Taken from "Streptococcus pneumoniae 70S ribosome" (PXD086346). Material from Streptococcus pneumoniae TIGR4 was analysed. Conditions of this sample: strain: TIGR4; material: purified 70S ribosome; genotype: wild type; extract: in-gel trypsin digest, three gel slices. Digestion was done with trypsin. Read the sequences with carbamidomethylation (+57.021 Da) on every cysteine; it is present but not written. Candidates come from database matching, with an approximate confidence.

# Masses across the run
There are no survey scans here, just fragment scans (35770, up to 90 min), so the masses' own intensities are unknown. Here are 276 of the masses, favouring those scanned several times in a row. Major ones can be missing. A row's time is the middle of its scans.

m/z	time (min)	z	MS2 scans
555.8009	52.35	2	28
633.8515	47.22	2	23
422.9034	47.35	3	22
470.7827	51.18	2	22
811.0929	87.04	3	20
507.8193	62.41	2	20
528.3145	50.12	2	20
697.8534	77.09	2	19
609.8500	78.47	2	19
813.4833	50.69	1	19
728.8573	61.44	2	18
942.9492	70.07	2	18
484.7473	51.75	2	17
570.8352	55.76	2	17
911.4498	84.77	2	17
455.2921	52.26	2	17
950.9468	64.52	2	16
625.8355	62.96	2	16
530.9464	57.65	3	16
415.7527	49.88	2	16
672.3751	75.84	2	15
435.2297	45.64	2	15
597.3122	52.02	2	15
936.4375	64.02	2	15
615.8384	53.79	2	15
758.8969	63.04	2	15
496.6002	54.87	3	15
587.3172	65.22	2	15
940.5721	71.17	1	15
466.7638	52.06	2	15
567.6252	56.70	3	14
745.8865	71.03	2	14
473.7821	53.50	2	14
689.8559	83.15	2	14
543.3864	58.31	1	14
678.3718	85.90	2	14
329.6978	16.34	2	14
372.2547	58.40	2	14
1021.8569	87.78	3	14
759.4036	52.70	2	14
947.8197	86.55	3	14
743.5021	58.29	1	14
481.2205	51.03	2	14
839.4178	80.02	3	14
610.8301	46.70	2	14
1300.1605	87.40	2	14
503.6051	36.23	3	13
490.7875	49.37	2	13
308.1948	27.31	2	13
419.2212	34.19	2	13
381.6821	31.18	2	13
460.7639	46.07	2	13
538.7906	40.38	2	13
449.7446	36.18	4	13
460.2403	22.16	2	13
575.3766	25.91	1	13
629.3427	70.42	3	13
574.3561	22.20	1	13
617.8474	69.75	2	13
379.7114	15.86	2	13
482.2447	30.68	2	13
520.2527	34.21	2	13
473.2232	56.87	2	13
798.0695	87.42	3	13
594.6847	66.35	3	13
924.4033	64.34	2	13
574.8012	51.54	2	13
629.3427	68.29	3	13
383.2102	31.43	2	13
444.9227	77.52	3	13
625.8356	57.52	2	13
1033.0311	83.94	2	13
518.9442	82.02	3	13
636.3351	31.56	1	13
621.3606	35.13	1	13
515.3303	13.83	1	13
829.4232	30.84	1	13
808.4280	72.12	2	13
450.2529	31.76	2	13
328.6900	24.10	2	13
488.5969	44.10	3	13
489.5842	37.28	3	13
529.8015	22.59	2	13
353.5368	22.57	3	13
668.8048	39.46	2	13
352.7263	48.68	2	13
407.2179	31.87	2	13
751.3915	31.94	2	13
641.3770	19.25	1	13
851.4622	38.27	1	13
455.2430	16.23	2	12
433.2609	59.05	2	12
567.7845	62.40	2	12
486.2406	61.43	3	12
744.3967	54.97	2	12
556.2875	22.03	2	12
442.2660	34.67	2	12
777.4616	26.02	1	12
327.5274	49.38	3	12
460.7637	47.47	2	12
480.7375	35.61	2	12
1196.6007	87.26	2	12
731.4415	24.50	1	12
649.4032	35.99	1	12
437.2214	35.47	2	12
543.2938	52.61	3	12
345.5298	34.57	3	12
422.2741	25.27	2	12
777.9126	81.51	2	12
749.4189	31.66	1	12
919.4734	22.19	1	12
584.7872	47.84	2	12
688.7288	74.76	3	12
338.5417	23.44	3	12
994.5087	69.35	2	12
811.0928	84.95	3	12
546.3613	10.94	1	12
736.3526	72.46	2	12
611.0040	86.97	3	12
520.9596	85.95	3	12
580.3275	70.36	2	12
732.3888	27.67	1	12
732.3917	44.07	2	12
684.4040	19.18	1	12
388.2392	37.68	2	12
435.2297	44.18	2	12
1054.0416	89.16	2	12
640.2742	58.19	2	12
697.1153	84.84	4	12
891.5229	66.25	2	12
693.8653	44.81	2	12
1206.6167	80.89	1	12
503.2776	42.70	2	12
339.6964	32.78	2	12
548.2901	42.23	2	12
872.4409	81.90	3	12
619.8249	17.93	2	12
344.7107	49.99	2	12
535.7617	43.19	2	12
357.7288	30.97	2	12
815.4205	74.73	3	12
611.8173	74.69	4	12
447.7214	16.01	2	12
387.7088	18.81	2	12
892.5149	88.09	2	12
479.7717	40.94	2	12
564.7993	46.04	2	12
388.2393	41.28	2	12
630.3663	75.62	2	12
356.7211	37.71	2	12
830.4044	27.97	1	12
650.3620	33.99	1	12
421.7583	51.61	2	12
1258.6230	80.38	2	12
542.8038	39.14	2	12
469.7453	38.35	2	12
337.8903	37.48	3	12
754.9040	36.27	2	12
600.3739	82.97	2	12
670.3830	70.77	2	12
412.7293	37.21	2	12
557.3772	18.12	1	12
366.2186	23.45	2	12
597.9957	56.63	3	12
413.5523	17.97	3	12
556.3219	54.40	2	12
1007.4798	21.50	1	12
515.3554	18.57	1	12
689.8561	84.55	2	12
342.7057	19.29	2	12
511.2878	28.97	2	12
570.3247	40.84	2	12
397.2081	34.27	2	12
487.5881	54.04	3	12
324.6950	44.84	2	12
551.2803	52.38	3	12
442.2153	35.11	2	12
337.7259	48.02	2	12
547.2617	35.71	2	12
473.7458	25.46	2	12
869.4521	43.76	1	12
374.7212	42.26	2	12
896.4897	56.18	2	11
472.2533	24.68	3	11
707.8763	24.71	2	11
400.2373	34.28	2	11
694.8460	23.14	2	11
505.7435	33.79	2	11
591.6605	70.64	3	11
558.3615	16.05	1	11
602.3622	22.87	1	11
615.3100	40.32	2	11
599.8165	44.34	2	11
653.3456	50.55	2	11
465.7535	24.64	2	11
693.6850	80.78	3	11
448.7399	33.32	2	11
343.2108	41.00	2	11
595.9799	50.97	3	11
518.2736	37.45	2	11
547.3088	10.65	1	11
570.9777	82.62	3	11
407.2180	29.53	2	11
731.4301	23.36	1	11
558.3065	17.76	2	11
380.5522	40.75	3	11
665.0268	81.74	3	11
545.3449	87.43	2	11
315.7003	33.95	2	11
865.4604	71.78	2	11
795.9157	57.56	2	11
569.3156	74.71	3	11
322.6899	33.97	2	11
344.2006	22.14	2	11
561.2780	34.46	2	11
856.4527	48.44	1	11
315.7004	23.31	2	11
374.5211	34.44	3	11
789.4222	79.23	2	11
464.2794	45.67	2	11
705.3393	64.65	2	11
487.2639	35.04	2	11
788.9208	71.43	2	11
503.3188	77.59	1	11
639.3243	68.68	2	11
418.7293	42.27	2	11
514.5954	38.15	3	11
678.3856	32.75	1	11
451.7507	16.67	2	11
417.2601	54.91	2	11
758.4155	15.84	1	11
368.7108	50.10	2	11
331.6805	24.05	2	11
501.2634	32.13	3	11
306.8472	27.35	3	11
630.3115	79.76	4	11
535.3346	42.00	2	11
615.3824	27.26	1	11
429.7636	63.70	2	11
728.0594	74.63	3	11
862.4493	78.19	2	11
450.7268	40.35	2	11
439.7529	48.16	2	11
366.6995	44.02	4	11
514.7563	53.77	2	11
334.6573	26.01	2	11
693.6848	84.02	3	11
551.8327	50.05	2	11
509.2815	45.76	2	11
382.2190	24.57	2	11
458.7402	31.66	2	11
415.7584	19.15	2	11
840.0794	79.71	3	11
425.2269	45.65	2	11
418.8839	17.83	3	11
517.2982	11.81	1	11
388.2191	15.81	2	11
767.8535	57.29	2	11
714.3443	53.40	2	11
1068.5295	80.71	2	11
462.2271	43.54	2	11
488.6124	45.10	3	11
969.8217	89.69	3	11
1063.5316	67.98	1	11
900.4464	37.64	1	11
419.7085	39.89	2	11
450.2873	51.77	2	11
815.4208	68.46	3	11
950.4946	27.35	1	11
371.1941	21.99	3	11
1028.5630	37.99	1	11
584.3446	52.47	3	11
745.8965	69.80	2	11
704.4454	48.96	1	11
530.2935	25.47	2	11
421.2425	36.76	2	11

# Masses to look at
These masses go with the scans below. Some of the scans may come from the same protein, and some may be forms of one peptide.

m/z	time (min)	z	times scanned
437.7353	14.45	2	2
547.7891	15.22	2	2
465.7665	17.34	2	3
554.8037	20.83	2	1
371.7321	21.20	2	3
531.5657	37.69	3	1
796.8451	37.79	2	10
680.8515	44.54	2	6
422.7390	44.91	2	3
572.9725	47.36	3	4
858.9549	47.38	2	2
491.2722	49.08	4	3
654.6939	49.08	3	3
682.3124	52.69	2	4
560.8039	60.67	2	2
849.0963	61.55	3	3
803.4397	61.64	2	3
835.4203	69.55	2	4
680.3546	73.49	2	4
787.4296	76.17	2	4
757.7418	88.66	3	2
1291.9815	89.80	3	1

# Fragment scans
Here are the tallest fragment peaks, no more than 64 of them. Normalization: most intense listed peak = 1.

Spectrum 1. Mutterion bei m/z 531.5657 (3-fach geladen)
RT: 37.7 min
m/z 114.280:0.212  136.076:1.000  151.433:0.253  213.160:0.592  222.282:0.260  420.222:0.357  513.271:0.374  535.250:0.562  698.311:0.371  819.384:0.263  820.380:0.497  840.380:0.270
First choice: YSSSEAQAAYDSASR - high
Protein: Uncharacterized protein (SP_0785, A0A0H2UPI5)
Peak labels: 136.076 (Y immonium), 420.222 (y(4)), 535.250 (y(5)), 698.311 (y(6)), 840.380 (y(8))

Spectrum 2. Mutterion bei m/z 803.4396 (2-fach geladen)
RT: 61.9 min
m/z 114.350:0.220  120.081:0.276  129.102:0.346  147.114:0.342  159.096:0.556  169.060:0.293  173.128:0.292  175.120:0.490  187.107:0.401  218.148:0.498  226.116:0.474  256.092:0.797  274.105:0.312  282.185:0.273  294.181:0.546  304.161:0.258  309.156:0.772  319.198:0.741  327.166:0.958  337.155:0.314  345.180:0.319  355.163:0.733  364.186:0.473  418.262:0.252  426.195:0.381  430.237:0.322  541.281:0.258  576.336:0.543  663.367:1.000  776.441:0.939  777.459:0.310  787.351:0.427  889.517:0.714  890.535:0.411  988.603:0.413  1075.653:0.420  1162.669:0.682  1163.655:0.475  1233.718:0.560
First choice: EGSVASSVLLSGTVTAK - very high
Protein: Uncharacterized protein (SP_0785, A0A0H2UPI5)
Peak labels: 129.102 (y(1)-H2O), 147.114 (y(1)), 169.060 (b(2)-H2O), 187.107 (SV internal), 218.148 (y(2)), 256.092 (b(3)-H2O), 274.105 (b(3)), 319.198 (y(3)), 345.180 (SVAS internal), 355.163 (b(4)-H2O), 418.262 (y(4)), 426.195 (b(5)-H2O), 576.336 (y(6)), 663.367 (y(7)), 776.441 (y(8)), 988.603 (y(10)), 1075.653 (y(11)), 1162.669 (y(12)), 1233.718 (y(13))

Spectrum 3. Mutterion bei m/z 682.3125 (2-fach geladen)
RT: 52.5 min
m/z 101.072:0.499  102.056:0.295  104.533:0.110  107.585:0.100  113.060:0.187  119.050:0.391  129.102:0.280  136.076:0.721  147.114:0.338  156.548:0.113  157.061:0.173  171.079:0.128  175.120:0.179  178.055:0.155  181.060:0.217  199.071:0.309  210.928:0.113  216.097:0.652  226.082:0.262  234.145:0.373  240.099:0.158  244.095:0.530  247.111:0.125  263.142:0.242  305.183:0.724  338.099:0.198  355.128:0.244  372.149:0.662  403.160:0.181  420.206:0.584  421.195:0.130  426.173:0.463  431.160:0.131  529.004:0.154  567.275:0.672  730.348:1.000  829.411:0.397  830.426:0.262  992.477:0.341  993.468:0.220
First choice: NEQYVYFDASK - very high
Protein: Uncharacterized protein (SP_0785, A0A0H2UPI5)
Peak labels: 101.072 (Q immonium), 102.056 (E immonium), 129.102 (y(1)-H2O), 136.076 (Y immonium), 147.114 (y(1)), 216.097 (a(2)), 226.082 (b(2)-H2O), 234.145 (y(2)), 244.095 (b(2)), 263.142 (YV internal), 305.183 (y(3)), 355.128 (b(3)-NH3), 372.149 (b(3)), 420.206 (y(4)), 567.275 (y(5)), 730.348 (y(6)), 829.411 (y(7)), 992.477 (y(8))

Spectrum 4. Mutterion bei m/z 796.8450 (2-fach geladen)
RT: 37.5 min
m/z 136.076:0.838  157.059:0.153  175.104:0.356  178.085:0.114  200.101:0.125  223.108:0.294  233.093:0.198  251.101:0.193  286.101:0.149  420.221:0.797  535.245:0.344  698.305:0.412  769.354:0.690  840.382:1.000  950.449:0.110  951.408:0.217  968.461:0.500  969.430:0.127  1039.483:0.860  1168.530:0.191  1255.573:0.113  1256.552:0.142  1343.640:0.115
Same neutral mass as scan 1, in a different charge state and at about the same time. Recurring here: that scan's y(4), y(5), y(6) and y(8).
First choice: YSSSEAQAAYDSASR - very high
Protein: Uncharacterized protein (SP_0785, A0A0H2UPI5)
Peak labels: 136.076 (Y immonium), 223.108 (a(2)), 233.093 (b(2)-H2O), 251.101 (b(2)), 420.221 (y(4)), 535.245 (y(5)), 698.305 (y(6)), 769.354 (y(7)), 840.382 (y(8)), 950.449 (y(9)-H2O), 951.408 (y(9)-NH3), 968.461 (y(9)), 1039.483 (y(10)), 1168.530 (y(11)), 1255.573 (y(12))

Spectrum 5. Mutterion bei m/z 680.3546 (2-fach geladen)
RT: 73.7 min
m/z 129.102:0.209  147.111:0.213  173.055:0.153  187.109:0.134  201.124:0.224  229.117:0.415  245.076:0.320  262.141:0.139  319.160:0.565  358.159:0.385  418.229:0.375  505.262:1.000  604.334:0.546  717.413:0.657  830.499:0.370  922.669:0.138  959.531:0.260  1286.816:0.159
First choice: GDLDEILVSVGDK - very high
Protein: Uncharacterized protein (SP_0785, A0A0H2UPI5)
Peak labels: 129.102 (y(1)-H2O), 147.111 (y(1)), 173.055 (b(2)), 187.109 (VS internal), 201.124 (DL-CO internal), 229.117 (DL internal), 245.076 (DE internal), 262.141 (y(2)), 319.160 (y(3)), 358.159 (LDE internal), 418.229 (y(4)), 505.262 (y(5)), 604.334 (y(6)), 717.413 (y(7)), 830.499 (y(8)), 959.531 (y(9))

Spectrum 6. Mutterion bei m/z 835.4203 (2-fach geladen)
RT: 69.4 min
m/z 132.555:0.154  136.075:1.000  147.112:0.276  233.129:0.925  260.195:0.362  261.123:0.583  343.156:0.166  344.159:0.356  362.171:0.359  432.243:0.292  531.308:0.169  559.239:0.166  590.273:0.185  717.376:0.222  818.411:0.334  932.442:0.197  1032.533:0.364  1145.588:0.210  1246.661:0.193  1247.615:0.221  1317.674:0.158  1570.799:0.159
First choice: YPYTIDVTGEVGDLK - very high
Protein: Uncharacterized protein (SP_0785, A0A0H2UPI5)
Peak labels: 136.075 (Y immonium), 147.112 (y(1)), 233.129 (a(2)), 260.195 (y(2)), 261.123 (b(2)), 344.159 (PYT-H2O internal), 362.171 (PYT internal), 432.243 (y(4)), 531.308 (y(5)), 717.376 (y(7)), 818.411 (y(8)), 1032.533 (y(10)), 1145.588 (y(11)), 1246.661 (y(12))

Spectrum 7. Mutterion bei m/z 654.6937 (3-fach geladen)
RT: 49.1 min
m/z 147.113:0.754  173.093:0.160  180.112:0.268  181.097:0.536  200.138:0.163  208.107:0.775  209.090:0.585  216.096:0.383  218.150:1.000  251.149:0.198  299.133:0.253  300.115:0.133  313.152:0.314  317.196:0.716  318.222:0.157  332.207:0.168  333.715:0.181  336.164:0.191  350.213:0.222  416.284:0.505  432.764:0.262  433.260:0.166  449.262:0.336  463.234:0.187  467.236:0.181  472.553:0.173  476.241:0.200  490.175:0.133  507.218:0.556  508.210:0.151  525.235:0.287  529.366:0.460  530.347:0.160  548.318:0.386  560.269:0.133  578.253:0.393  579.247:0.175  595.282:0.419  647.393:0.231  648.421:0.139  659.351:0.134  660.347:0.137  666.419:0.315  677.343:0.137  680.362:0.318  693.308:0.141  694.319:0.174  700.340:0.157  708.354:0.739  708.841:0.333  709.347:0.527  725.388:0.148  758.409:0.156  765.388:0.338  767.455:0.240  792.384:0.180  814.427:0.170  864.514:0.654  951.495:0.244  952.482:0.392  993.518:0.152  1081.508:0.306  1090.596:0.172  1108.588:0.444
First choice: QPSQTALKDEPTHLVVAK - high
Protein: Uncharacterized protein (SP_0785, A0A0H2UPI5)
Peak labels: 147.113 (y(1)), 200.138 (y(2)-H2O), 208.107 (b(2)-H2O), 209.090 (b(2)-NH3), 216.096 (SQ internal), 218.150 (y(2)), 251.149 (HL internal), 313.152 (b(3)), 333.715 (y(6)^2), 336.164 (PTH internal), 350.213 (HLV internal), 416.284 (y(4)), 432.764 (y(8)^2), 476.241 (b(9)-H2O^2), 525.235 (b(5)-NH3), 529.366 (y(5)), 548.318 (PTHLV internal), 595.282 (b(6)-H2O), 666.419 (y(6)), 708.354 (b(7)-H2O), 708.841 (b(13)-NH3^2), 709.347 (b(7)-NH3), 765.388 (b(14)-NH3^2), 767.455 (y(7)), 814.427 (b(15)-H2O^2), 864.514 (y(8)), 951.495 (b(9)-H2O), 952.482 (b(9)-NH3), 1081.508 (b(10)-NH3), 1090.596 (y(10)-H2O), 1108.588 (y(10))

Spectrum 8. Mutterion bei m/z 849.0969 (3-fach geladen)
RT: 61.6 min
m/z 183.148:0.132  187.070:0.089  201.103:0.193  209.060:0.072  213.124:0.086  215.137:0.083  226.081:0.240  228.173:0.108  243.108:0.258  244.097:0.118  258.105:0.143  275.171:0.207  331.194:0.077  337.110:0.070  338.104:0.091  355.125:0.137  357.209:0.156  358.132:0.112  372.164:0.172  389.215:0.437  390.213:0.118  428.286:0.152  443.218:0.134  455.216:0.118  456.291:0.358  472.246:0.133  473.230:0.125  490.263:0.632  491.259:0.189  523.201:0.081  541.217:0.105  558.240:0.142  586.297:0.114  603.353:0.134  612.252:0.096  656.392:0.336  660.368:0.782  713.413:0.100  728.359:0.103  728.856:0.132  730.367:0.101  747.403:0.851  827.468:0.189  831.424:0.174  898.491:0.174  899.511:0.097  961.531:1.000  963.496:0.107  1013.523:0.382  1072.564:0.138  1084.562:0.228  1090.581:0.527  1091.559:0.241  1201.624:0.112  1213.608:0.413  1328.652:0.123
First choice: KVEVSLGNADAENQEITSGLTNGAK - very high
Protein: Uncharacterized protein (SP_0785, A0A0H2UPI5)
Peak labels: 187.070 (AD internal), 215.137 (IT internal), 228.173 (b(2)), 243.108 (NQ internal), 275.171 (y(3)), 357.209 (b(3)), 389.215 (y(4)), 472.246 (y(5)-H2O), 473.230 (y(5)-NH3), 490.263 (y(5)), 603.353 (y(6)), 656.392 (b(6)), 660.368 (y(7)), 713.413 (b(7)), 728.359 (b(14)^2), 728.856 (b(14)^2 isotope), 730.367 (y(8)-NH3), 747.403 (y(8)), 827.468 (b(8)), 831.424 (y(9)-NH3), 898.491 (b(9)), 961.531 (y(10)), 1013.523 (b(10)), 1072.564 (y(11)-H2O), 1084.562 (b(11)), 1090.581 (y(11)), 1201.624 (y(12)-NH3), 1213.608 (b(12))

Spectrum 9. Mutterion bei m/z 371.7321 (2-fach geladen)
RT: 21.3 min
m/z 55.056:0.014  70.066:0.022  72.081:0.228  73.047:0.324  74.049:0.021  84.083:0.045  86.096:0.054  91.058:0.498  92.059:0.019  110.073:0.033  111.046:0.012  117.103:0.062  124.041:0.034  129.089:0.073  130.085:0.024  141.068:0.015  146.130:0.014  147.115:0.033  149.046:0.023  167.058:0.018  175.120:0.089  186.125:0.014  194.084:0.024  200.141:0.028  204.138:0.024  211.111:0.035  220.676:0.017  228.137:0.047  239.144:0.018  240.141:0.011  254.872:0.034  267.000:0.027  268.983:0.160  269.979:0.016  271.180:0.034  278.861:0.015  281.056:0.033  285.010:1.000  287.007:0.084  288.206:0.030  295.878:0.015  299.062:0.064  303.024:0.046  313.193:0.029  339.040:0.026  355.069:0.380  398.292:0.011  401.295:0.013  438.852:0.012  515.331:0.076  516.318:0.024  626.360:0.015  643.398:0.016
First choice: none found

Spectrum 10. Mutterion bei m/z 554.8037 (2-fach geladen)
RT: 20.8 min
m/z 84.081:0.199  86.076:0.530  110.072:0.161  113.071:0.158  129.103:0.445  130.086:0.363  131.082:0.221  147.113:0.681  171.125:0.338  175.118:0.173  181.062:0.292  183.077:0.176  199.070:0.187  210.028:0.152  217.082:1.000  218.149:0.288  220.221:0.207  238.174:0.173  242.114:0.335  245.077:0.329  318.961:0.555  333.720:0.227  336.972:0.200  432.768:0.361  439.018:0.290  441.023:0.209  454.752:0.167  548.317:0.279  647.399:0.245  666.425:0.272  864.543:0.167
Compared with scan 7, the neutral mass is about 853.47 Da lighter. The peaks in common include scan 7's y(1), y(2), y(6), y(6)^2 and y(8)^2.
First choice: DEPTHLVVAK - high
Protein: Uncharacterized protein (SP_0785, A0A0H2UPI5)
Peak labels: 84.081 (K-NH3 immonium), 110.072 (H immonium), 129.103 (y(1)-H2O), 130.086 (y(1)-NH3), 147.113 (y(1)), 217.082 (a(2)), 218.149 (y(2)), 245.077 (b(2)), 333.720 (y(6)^2), 432.768 (y(8)^2), 548.317 (PTHLV internal), 666.425 (y(6)), 864.543 (y(8))

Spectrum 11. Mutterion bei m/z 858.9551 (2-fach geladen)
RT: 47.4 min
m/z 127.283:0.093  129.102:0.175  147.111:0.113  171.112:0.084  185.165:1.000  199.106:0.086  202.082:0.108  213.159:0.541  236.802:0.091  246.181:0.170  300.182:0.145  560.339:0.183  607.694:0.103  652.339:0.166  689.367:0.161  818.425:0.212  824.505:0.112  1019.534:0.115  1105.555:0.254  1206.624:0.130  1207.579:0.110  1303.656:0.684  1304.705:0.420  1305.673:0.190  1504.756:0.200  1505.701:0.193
First choice: VISNPTSSLEEGKEVK - very high
Protein: Uncharacterized protein (SP_0785, A0A0H2UPI5)
Peak labels: 129.102 (y(1)-H2O), 147.111 (y(1)), 171.112 (PT-CO internal), 185.165 (a(2)), 199.106 (PT internal), 202.082 (SN internal), 213.159 (b(2)), 246.181 (y(2)), 560.339 (y(5)), 652.339 (y(12)^2), 818.425 (y(7)), 1105.555 (y(10)), 1206.624 (y(11)), 1303.656 (y(12)), 1504.756 (y(14))

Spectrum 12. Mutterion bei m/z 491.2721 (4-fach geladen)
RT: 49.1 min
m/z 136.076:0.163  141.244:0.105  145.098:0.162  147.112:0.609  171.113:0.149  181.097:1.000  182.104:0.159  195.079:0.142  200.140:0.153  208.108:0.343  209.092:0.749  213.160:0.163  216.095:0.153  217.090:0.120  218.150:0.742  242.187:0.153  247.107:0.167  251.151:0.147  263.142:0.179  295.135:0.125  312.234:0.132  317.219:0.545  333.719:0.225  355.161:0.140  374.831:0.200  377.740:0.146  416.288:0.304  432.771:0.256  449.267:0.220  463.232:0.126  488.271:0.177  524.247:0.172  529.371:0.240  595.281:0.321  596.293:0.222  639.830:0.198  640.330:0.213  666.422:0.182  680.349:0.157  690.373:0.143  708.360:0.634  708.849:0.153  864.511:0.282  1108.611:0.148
The same neutral mass as scan 7, in a different charge state and at about the same time. The peaks in common include scan 7's y(1), y(2), y(4), y(5), y(6), y(6)^2, y(8)^2 and y(10).
First choice: QPSQTALKDEPTHLVVAK - high
Protein: Uncharacterized protein (SP_0785, A0A0H2UPI5)
Peak labels: 147.112 (y(1)), 171.113 (VA internal), 200.140 (y(2)-H2O), 208.108 (b(2)-H2O), 209.092 (b(2)-NH3), 213.160 (LV internal), 218.150 (y(2)), 242.187 (LK internal), 251.151 (HL internal), 295.135 (b(3)-H2O), 317.219 (y(3)), 333.719 (y(6)^2), 416.288 (y(4)), 432.771 (y(8)^2), 524.247 (b(5)-H2O), 529.371 (y(5)), 595.281 (b(6)-H2O), 639.830 (b(12)-H2O^2), 640.330 (b(12)-H2O^2 isotope), 666.422 (y(6)), 708.360 (b(7)-H2O), 708.849 (b(13)-NH3^2), 1108.611 (y(10))

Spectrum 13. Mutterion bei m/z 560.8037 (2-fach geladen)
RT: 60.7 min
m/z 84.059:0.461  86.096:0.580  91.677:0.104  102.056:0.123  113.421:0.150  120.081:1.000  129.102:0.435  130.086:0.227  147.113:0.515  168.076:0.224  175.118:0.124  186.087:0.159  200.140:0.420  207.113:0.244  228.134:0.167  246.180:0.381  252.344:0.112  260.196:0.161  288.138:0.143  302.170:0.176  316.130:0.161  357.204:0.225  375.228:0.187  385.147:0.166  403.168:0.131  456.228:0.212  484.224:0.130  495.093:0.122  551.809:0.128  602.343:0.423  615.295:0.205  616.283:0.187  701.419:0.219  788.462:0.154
First choice: QGFSVNIEVK - very high
Protein: Uncharacterized protein (SP_0785, A0A0H2UPI5)
Peak labels: 86.096 (L/I immonium), 102.056 (E immonium), 120.081 (F immonium), 129.102 (y(1)-H2O), 130.086 (y(1)-NH3), 147.113 (y(1)), 168.076 (b(2)-H2O), 186.087 (b(2)), 200.140 (NI-CO internal), 228.134 (NI internal), 246.180 (y(2)), 316.130 (b(3)-NH3), 375.228 (y(3)), 403.168 (b(4)-NH3), 551.809 (parent-H2O^2), 602.343 (y(5)), 615.295 (b(6)-H2O), 616.283 (b(6)-NH3), 701.419 (y(6)), 788.462 (y(7))

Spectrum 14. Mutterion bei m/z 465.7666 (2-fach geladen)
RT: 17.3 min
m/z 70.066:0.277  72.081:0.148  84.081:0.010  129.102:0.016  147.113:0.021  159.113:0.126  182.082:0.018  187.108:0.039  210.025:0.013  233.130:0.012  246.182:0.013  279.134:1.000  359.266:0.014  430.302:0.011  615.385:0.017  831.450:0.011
First choice: VSEGQALVK - very high
Protein: Uncharacterized protein (SP_0785, A0A0H2UPI5)
Peak labels: 72.081 (V immonium), 84.081 (K-NH3 immonium), 129.102 (y(1)-H2O), 147.113 (y(1)), 159.113 (a(2)), 187.108 (b(2)), 246.182 (y(2)), 359.266 (y(3)), 430.302 (y(4)), 615.385 (y(6)), 831.450 (y(8))

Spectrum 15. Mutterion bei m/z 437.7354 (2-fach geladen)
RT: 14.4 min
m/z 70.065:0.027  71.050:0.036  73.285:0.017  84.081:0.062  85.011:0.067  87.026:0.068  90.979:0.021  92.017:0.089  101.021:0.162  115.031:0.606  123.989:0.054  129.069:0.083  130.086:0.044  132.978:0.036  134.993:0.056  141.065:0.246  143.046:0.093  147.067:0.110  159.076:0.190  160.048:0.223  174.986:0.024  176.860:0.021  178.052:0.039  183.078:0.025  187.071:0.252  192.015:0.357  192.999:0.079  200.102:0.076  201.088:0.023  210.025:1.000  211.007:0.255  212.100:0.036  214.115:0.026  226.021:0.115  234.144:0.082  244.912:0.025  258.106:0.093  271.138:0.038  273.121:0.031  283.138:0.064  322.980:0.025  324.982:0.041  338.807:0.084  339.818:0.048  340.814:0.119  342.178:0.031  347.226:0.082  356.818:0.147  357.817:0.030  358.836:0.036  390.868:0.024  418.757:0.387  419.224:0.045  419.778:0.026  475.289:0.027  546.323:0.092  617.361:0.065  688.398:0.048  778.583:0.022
First choice: ADAAAQLSK - very high
Protein: Uncharacterized protein (SP_0785, A0A0H2UPI5)
Peak labels: 84.081 (K-NH3 immonium), 130.086 (y(1)-NH3), 159.076 (a(2)), 187.071 (b(2)), 234.144 (y(2)), 258.106 (b(3)), 347.226 (y(3)), 475.289 (y(4)), 546.323 (y(5)), 617.361 (y(6)), 688.398 (y(7))

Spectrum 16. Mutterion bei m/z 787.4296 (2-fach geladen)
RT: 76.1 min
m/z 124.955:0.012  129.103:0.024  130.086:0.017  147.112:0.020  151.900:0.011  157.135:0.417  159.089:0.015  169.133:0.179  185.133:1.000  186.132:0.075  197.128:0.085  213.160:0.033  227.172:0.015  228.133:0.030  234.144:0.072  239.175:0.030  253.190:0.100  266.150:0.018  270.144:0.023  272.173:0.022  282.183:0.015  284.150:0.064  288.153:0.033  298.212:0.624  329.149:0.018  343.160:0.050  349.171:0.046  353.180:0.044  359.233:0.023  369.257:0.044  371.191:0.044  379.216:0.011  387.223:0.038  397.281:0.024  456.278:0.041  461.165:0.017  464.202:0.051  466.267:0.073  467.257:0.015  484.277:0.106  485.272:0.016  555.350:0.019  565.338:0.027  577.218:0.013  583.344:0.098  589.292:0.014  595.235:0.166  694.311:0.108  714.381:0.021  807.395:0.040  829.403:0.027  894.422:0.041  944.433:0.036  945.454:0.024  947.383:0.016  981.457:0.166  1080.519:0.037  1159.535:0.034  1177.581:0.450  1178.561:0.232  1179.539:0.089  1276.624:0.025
First choice: AILVPVSSLVMDDSK - very high
Protein: Uncharacterized protein (SP_0785, A0A0H2UPI5)
Peak labels: 129.103 (y(1)-H2O), 130.086 (y(1)-NH3), 147.112 (y(1)), 157.135 (a(2)), 169.133 (VP-CO internal), 197.128 (VP internal), 213.160 (LV internal), 234.144 (y(2)), 270.144 (SSL-H2O internal), 288.153 (SSL internal), 298.212 (b(3)), 349.171 (y(3)), 371.191 (PVSS internal), 387.223 (VSSL internal), 397.281 (b(4)), 464.202 (y(4)), 484.277 (PVSSL internal), 577.218 (y(5)-H2O), 583.344 (PVSSLV internal), 589.292 (y(11)^2), 595.235 (y(5)), 694.311 (y(6)), 807.395 (y(7)), 894.422 (y(8)), 981.457 (y(9)), 1080.519 (y(10)), 1177.581 (y(11)), 1276.624 (y(12))

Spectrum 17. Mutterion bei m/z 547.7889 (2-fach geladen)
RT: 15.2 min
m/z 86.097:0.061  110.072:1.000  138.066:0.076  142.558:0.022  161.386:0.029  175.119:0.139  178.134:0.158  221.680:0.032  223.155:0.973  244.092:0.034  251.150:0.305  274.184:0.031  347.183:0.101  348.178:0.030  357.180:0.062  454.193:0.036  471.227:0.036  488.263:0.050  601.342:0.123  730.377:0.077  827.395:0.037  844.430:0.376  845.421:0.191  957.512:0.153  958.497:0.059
First choice: HINELNQAR - very high
Protein: Uncharacterized protein (SP_0785, A0A0H2UPI5)
Peak labels: 86.097 (L/I immonium), 110.072 (H immonium), 175.119 (y(1)), 223.155 (a(2)), 244.092 (NE internal), 251.150 (b(2)), 347.183 (b(3)-H2O), 357.180 (y(6)-NH3^2), 471.227 (y(4)-NH3), 488.263 (y(4)), 601.342 (y(5)), 730.377 (y(6)), 827.395 (y(7)-NH3), 844.430 (y(7)), 957.512 (y(8))

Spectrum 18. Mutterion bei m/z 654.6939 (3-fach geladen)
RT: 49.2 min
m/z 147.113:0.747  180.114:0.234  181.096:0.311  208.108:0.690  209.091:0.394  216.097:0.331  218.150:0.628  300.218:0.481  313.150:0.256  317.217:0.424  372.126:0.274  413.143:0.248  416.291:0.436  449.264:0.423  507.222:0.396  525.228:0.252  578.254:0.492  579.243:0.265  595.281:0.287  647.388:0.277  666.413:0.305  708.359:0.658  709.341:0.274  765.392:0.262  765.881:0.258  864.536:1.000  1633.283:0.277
The same neutral mass as scan 12, at another charge and at about the same time. Recurring here: that scan's y(1), y(2), y(3) and y(4).
First choice: QPSQTALKDEPTHLVVAK - high
Protein: Uncharacterized protein (SP_0785, A0A0H2UPI5)
Peak labels: 147.113 (y(1)), 208.108 (b(2)-H2O), 209.091 (b(2)-NH3), 216.097 (SQ internal), 218.150 (y(2)), 313.150 (b(3)), 317.217 (y(3)), 416.291 (y(4)), 525.228 (b(5)-NH3), 595.281 (b(6)-H2O), 647.388 (PTHLVV internal), 708.359 (b(7)-H2O), 864.536 (y(8))

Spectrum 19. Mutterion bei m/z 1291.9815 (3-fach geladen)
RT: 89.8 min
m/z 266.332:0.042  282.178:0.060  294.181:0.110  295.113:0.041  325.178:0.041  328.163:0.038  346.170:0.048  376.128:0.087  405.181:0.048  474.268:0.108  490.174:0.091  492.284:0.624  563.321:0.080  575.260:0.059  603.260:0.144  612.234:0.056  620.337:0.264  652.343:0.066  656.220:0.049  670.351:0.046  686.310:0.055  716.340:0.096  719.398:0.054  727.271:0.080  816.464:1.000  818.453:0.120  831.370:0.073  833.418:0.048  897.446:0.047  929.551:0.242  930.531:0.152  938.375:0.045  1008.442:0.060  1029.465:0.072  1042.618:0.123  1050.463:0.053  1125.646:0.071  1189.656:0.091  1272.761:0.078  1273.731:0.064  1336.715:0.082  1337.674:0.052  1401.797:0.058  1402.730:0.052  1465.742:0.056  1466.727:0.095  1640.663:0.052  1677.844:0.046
First choice: not identified
Part of the spectrum fits: VLPTPM[+15.9949]MNIINGGSHSDAPIAFQEFM[+15.9949]ILPVGAPTFK/3 at m/z 1291.65, with 294.181 (y(2)), 492.284 (y(4)), 563.321 (y(5)), 620.337 (y(6)), 816.464 (y(8)), 929.551 (y(9))

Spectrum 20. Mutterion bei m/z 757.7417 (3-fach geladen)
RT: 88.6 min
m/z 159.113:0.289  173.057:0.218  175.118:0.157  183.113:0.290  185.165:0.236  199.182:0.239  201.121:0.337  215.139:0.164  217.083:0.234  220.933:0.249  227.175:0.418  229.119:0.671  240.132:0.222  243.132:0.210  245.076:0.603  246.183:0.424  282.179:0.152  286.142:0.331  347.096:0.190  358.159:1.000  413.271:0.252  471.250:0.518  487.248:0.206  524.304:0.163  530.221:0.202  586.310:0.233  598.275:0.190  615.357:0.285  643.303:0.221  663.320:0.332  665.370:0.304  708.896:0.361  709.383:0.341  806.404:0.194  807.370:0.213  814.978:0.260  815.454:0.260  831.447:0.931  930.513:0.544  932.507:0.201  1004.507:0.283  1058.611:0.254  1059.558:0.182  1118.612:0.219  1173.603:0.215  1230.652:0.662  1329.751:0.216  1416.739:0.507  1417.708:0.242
Against scan 5, this peptide measures about 911.51 Da heavier. Shared peaks include scan 5's b(2). Moved by the same mass: scan 5's y(1) to 1058.611 (y(10) here), y(3) to 1230.652 (y(12) here), y(4) to 1329.751 (y(13) here).
First choice: GDLDEILVSVGDKVSEGQALVK - high
Protein: Uncharacterized protein (SP_0785, A0A0H2UPI5)
Peak labels: 173.057 (b(2)), 246.183 (y(2)), 286.142 (b(3)), 413.271 (y(4)-NH3), 471.250 (LDEI internal), 530.221 (b(5)), 643.303 (b(6)), 665.370 (y(13)^2), 708.896 (y(14)^2), 814.978 (y(16)^2), 831.447 (y(8)), 930.513 (y(9)), 1004.507 (b(20)-H2O^2), 1058.611 (y(10)), 1230.652 (y(12)), 1329.751 (y(13))

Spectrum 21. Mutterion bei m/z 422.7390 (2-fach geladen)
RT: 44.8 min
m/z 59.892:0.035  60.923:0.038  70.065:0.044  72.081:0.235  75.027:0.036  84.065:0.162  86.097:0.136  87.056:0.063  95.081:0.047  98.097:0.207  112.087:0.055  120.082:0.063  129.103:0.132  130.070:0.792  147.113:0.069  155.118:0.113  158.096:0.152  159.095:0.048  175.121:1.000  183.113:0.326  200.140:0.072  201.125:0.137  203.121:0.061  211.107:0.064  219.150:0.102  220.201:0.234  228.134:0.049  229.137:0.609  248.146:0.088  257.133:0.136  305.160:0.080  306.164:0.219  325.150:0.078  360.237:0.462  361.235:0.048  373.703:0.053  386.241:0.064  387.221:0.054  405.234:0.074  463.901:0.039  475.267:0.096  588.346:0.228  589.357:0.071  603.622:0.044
First choice: no reliable match

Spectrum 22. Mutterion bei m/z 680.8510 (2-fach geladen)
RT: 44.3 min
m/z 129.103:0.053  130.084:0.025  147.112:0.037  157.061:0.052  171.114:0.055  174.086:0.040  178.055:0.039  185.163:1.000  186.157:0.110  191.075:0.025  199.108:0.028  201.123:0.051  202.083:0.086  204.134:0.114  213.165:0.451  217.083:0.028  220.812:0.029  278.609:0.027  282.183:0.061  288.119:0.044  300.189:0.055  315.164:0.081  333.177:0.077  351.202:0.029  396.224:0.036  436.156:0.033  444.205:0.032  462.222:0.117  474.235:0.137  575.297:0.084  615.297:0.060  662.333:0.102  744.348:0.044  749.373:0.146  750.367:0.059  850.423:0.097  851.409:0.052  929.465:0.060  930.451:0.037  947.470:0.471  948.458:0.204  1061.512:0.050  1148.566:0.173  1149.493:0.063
Compared with scan 11, the neutral mass is about 356.21 Da lighter. Recurring here: that scan's y(1). Moved by the same mass, divided by the ion's charge: that scan's y(5) to 204.134 (y(2) here), y(7) to 462.222 (y(4) here), y(11) to 850.423 (y(8) here), y(12)^2 to 474.235 (y(9)^2 here).
First choice: VISNPTSSLEEGK - very high
Protein: Uncharacterized protein (SP_0785, A0A0H2UPI5)
Peak labels: 129.103 (y(1)-H2O), 130.084 (y(1)-NH3), 147.112 (y(1)), 171.114 (PT-CO internal), 174.086 (SN-CO internal), 185.163 (a(2)), 199.108 (PT internal), 201.123 (IS internal), 202.083 (SN internal), 204.134 (y(2)), 282.183 (b(3)-H2O), 300.189 (b(3)), 315.164 (y(3)-H2O), 333.177 (y(3)), 396.224 (b(4)-H2O), 444.205 (y(4)-H2O), 462.222 (y(4)), 474.235 (y(9)^2), 575.297 (y(5)), 615.297 (PTSSLE internal), 662.333 (y(6)), 749.373 (y(7)), 850.423 (y(8)), 929.465 (y(9)-H2O), 930.451 (y(9)-NH3), 947.470 (y(9)), 1061.512 (y(10))

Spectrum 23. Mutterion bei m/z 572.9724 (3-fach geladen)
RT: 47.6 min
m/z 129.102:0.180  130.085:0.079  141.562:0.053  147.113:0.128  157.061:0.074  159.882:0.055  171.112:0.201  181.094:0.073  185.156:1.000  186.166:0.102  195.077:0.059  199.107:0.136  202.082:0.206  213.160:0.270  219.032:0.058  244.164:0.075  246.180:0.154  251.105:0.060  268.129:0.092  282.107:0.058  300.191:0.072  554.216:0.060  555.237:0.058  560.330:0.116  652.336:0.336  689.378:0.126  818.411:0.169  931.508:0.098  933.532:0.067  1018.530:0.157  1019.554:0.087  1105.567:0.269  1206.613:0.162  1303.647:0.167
The same neutral mass as scan 11, in a different charge state and at about the same time. Shared peaks include scan 11's y(1), y(2), y(5), y(7), y(10), y(11), y(12) and y(12)^2.
First choice: VISNPTSSLEEGKEVK - very high
Protein: Uncharacterized protein (SP_0785, A0A0H2UPI5)
Peak labels: 129.102 (y(1)-H2O), 130.085 (y(1)-NH3), 147.113 (y(1)), 171.112 (PT-CO internal), 181.094 (PT-H2O internal), 199.107 (PT internal), 202.082 (SN internal), 213.160 (b(2)), 246.180 (y(2)), 300.191 (b(3)), 560.330 (y(5)), 652.336 (y(12)^2), 689.378 (y(6)), 818.411 (y(7)), 931.508 (y(8)), 1018.530 (y(9)), 1105.567 (y(10)), 1206.613 (y(11)), 1303.647 (y(12))

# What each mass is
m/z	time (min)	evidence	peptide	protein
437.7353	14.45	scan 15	ADAAAQLSK	Uncharacterized protein (A0A0H2UPI5)
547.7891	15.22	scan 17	HINELNQAR	Uncharacterized protein (A0A0H2UPI5)
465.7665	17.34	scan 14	VSEGQALVK	Uncharacterized protein (A0A0H2UPI5)
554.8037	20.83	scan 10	DEPTHLVVAK	Uncharacterized protein (A0A0H2UPI5)
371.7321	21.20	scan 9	unknown	-
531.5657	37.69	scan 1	YSSSEAQAAYDSASR	Uncharacterized protein (A0A0H2UPI5)
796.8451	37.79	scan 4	YSSSEAQAAYDSASR	Uncharacterized protein (A0A0H2UPI5)
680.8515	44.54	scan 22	VISNPTSSLEEGK	Uncharacterized protein (A0A0H2UPI5)
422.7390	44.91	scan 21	unknown	-
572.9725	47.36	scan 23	VISNPTSSLEEGKEVK	Uncharacterized protein (A0A0H2UPI5)
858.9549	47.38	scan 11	VISNPTSSLEEGKEVK	Uncharacterized protein (A0A0H2UPI5)
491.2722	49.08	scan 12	QPSQTALKDEPTHLVVAK	Uncharacterized protein (A0A0H2UPI5)
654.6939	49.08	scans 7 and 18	QPSQTALKDEPTHLVVAK	Uncharacterized protein (A0A0H2UPI5)
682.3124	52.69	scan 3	NEQYVYFDASK	Uncharacterized protein (A0A0H2UPI5)
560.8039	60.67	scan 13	QGFSVNIEVK	Uncharacterized protein (A0A0H2UPI5)
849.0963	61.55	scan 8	KVEVSLGNADAENQEITSGLTNGAK	Uncharacterized protein (A0A0H2UPI5)
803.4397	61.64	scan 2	EGSVASSVLLSGTVTAK	Uncharacterized protein (A0A0H2UPI5)
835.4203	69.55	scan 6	YPYTIDVTGEVGDLK	Uncharacterized protein (A0A0H2UPI5)
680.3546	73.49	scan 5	GDLDEILVSVGDK	Uncharacterized protein (A0A0H2UPI5)
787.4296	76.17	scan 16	AILVPVSSLVMDDSK	Uncharacterized protein (A0A0H2UPI5)
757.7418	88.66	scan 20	GDLDEILVSVGDKVSEGQALVK	Uncharacterized protein (A0A0H2UPI5)
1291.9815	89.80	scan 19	unknown	-

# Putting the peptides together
- Scans 1, 2, 3, 4, 5, 6, 7, 8, 10, 11, 12, 13, 14, 15, 16, 17, 18, 20, 22 and 23: 16 peptides of Uncharacterized protein (SP_0785, A0A0H2UPI5). These scans cover residues 35-117, 125-133, 181-189, 296-320, 325-339 and 353-393 of its 399 residues.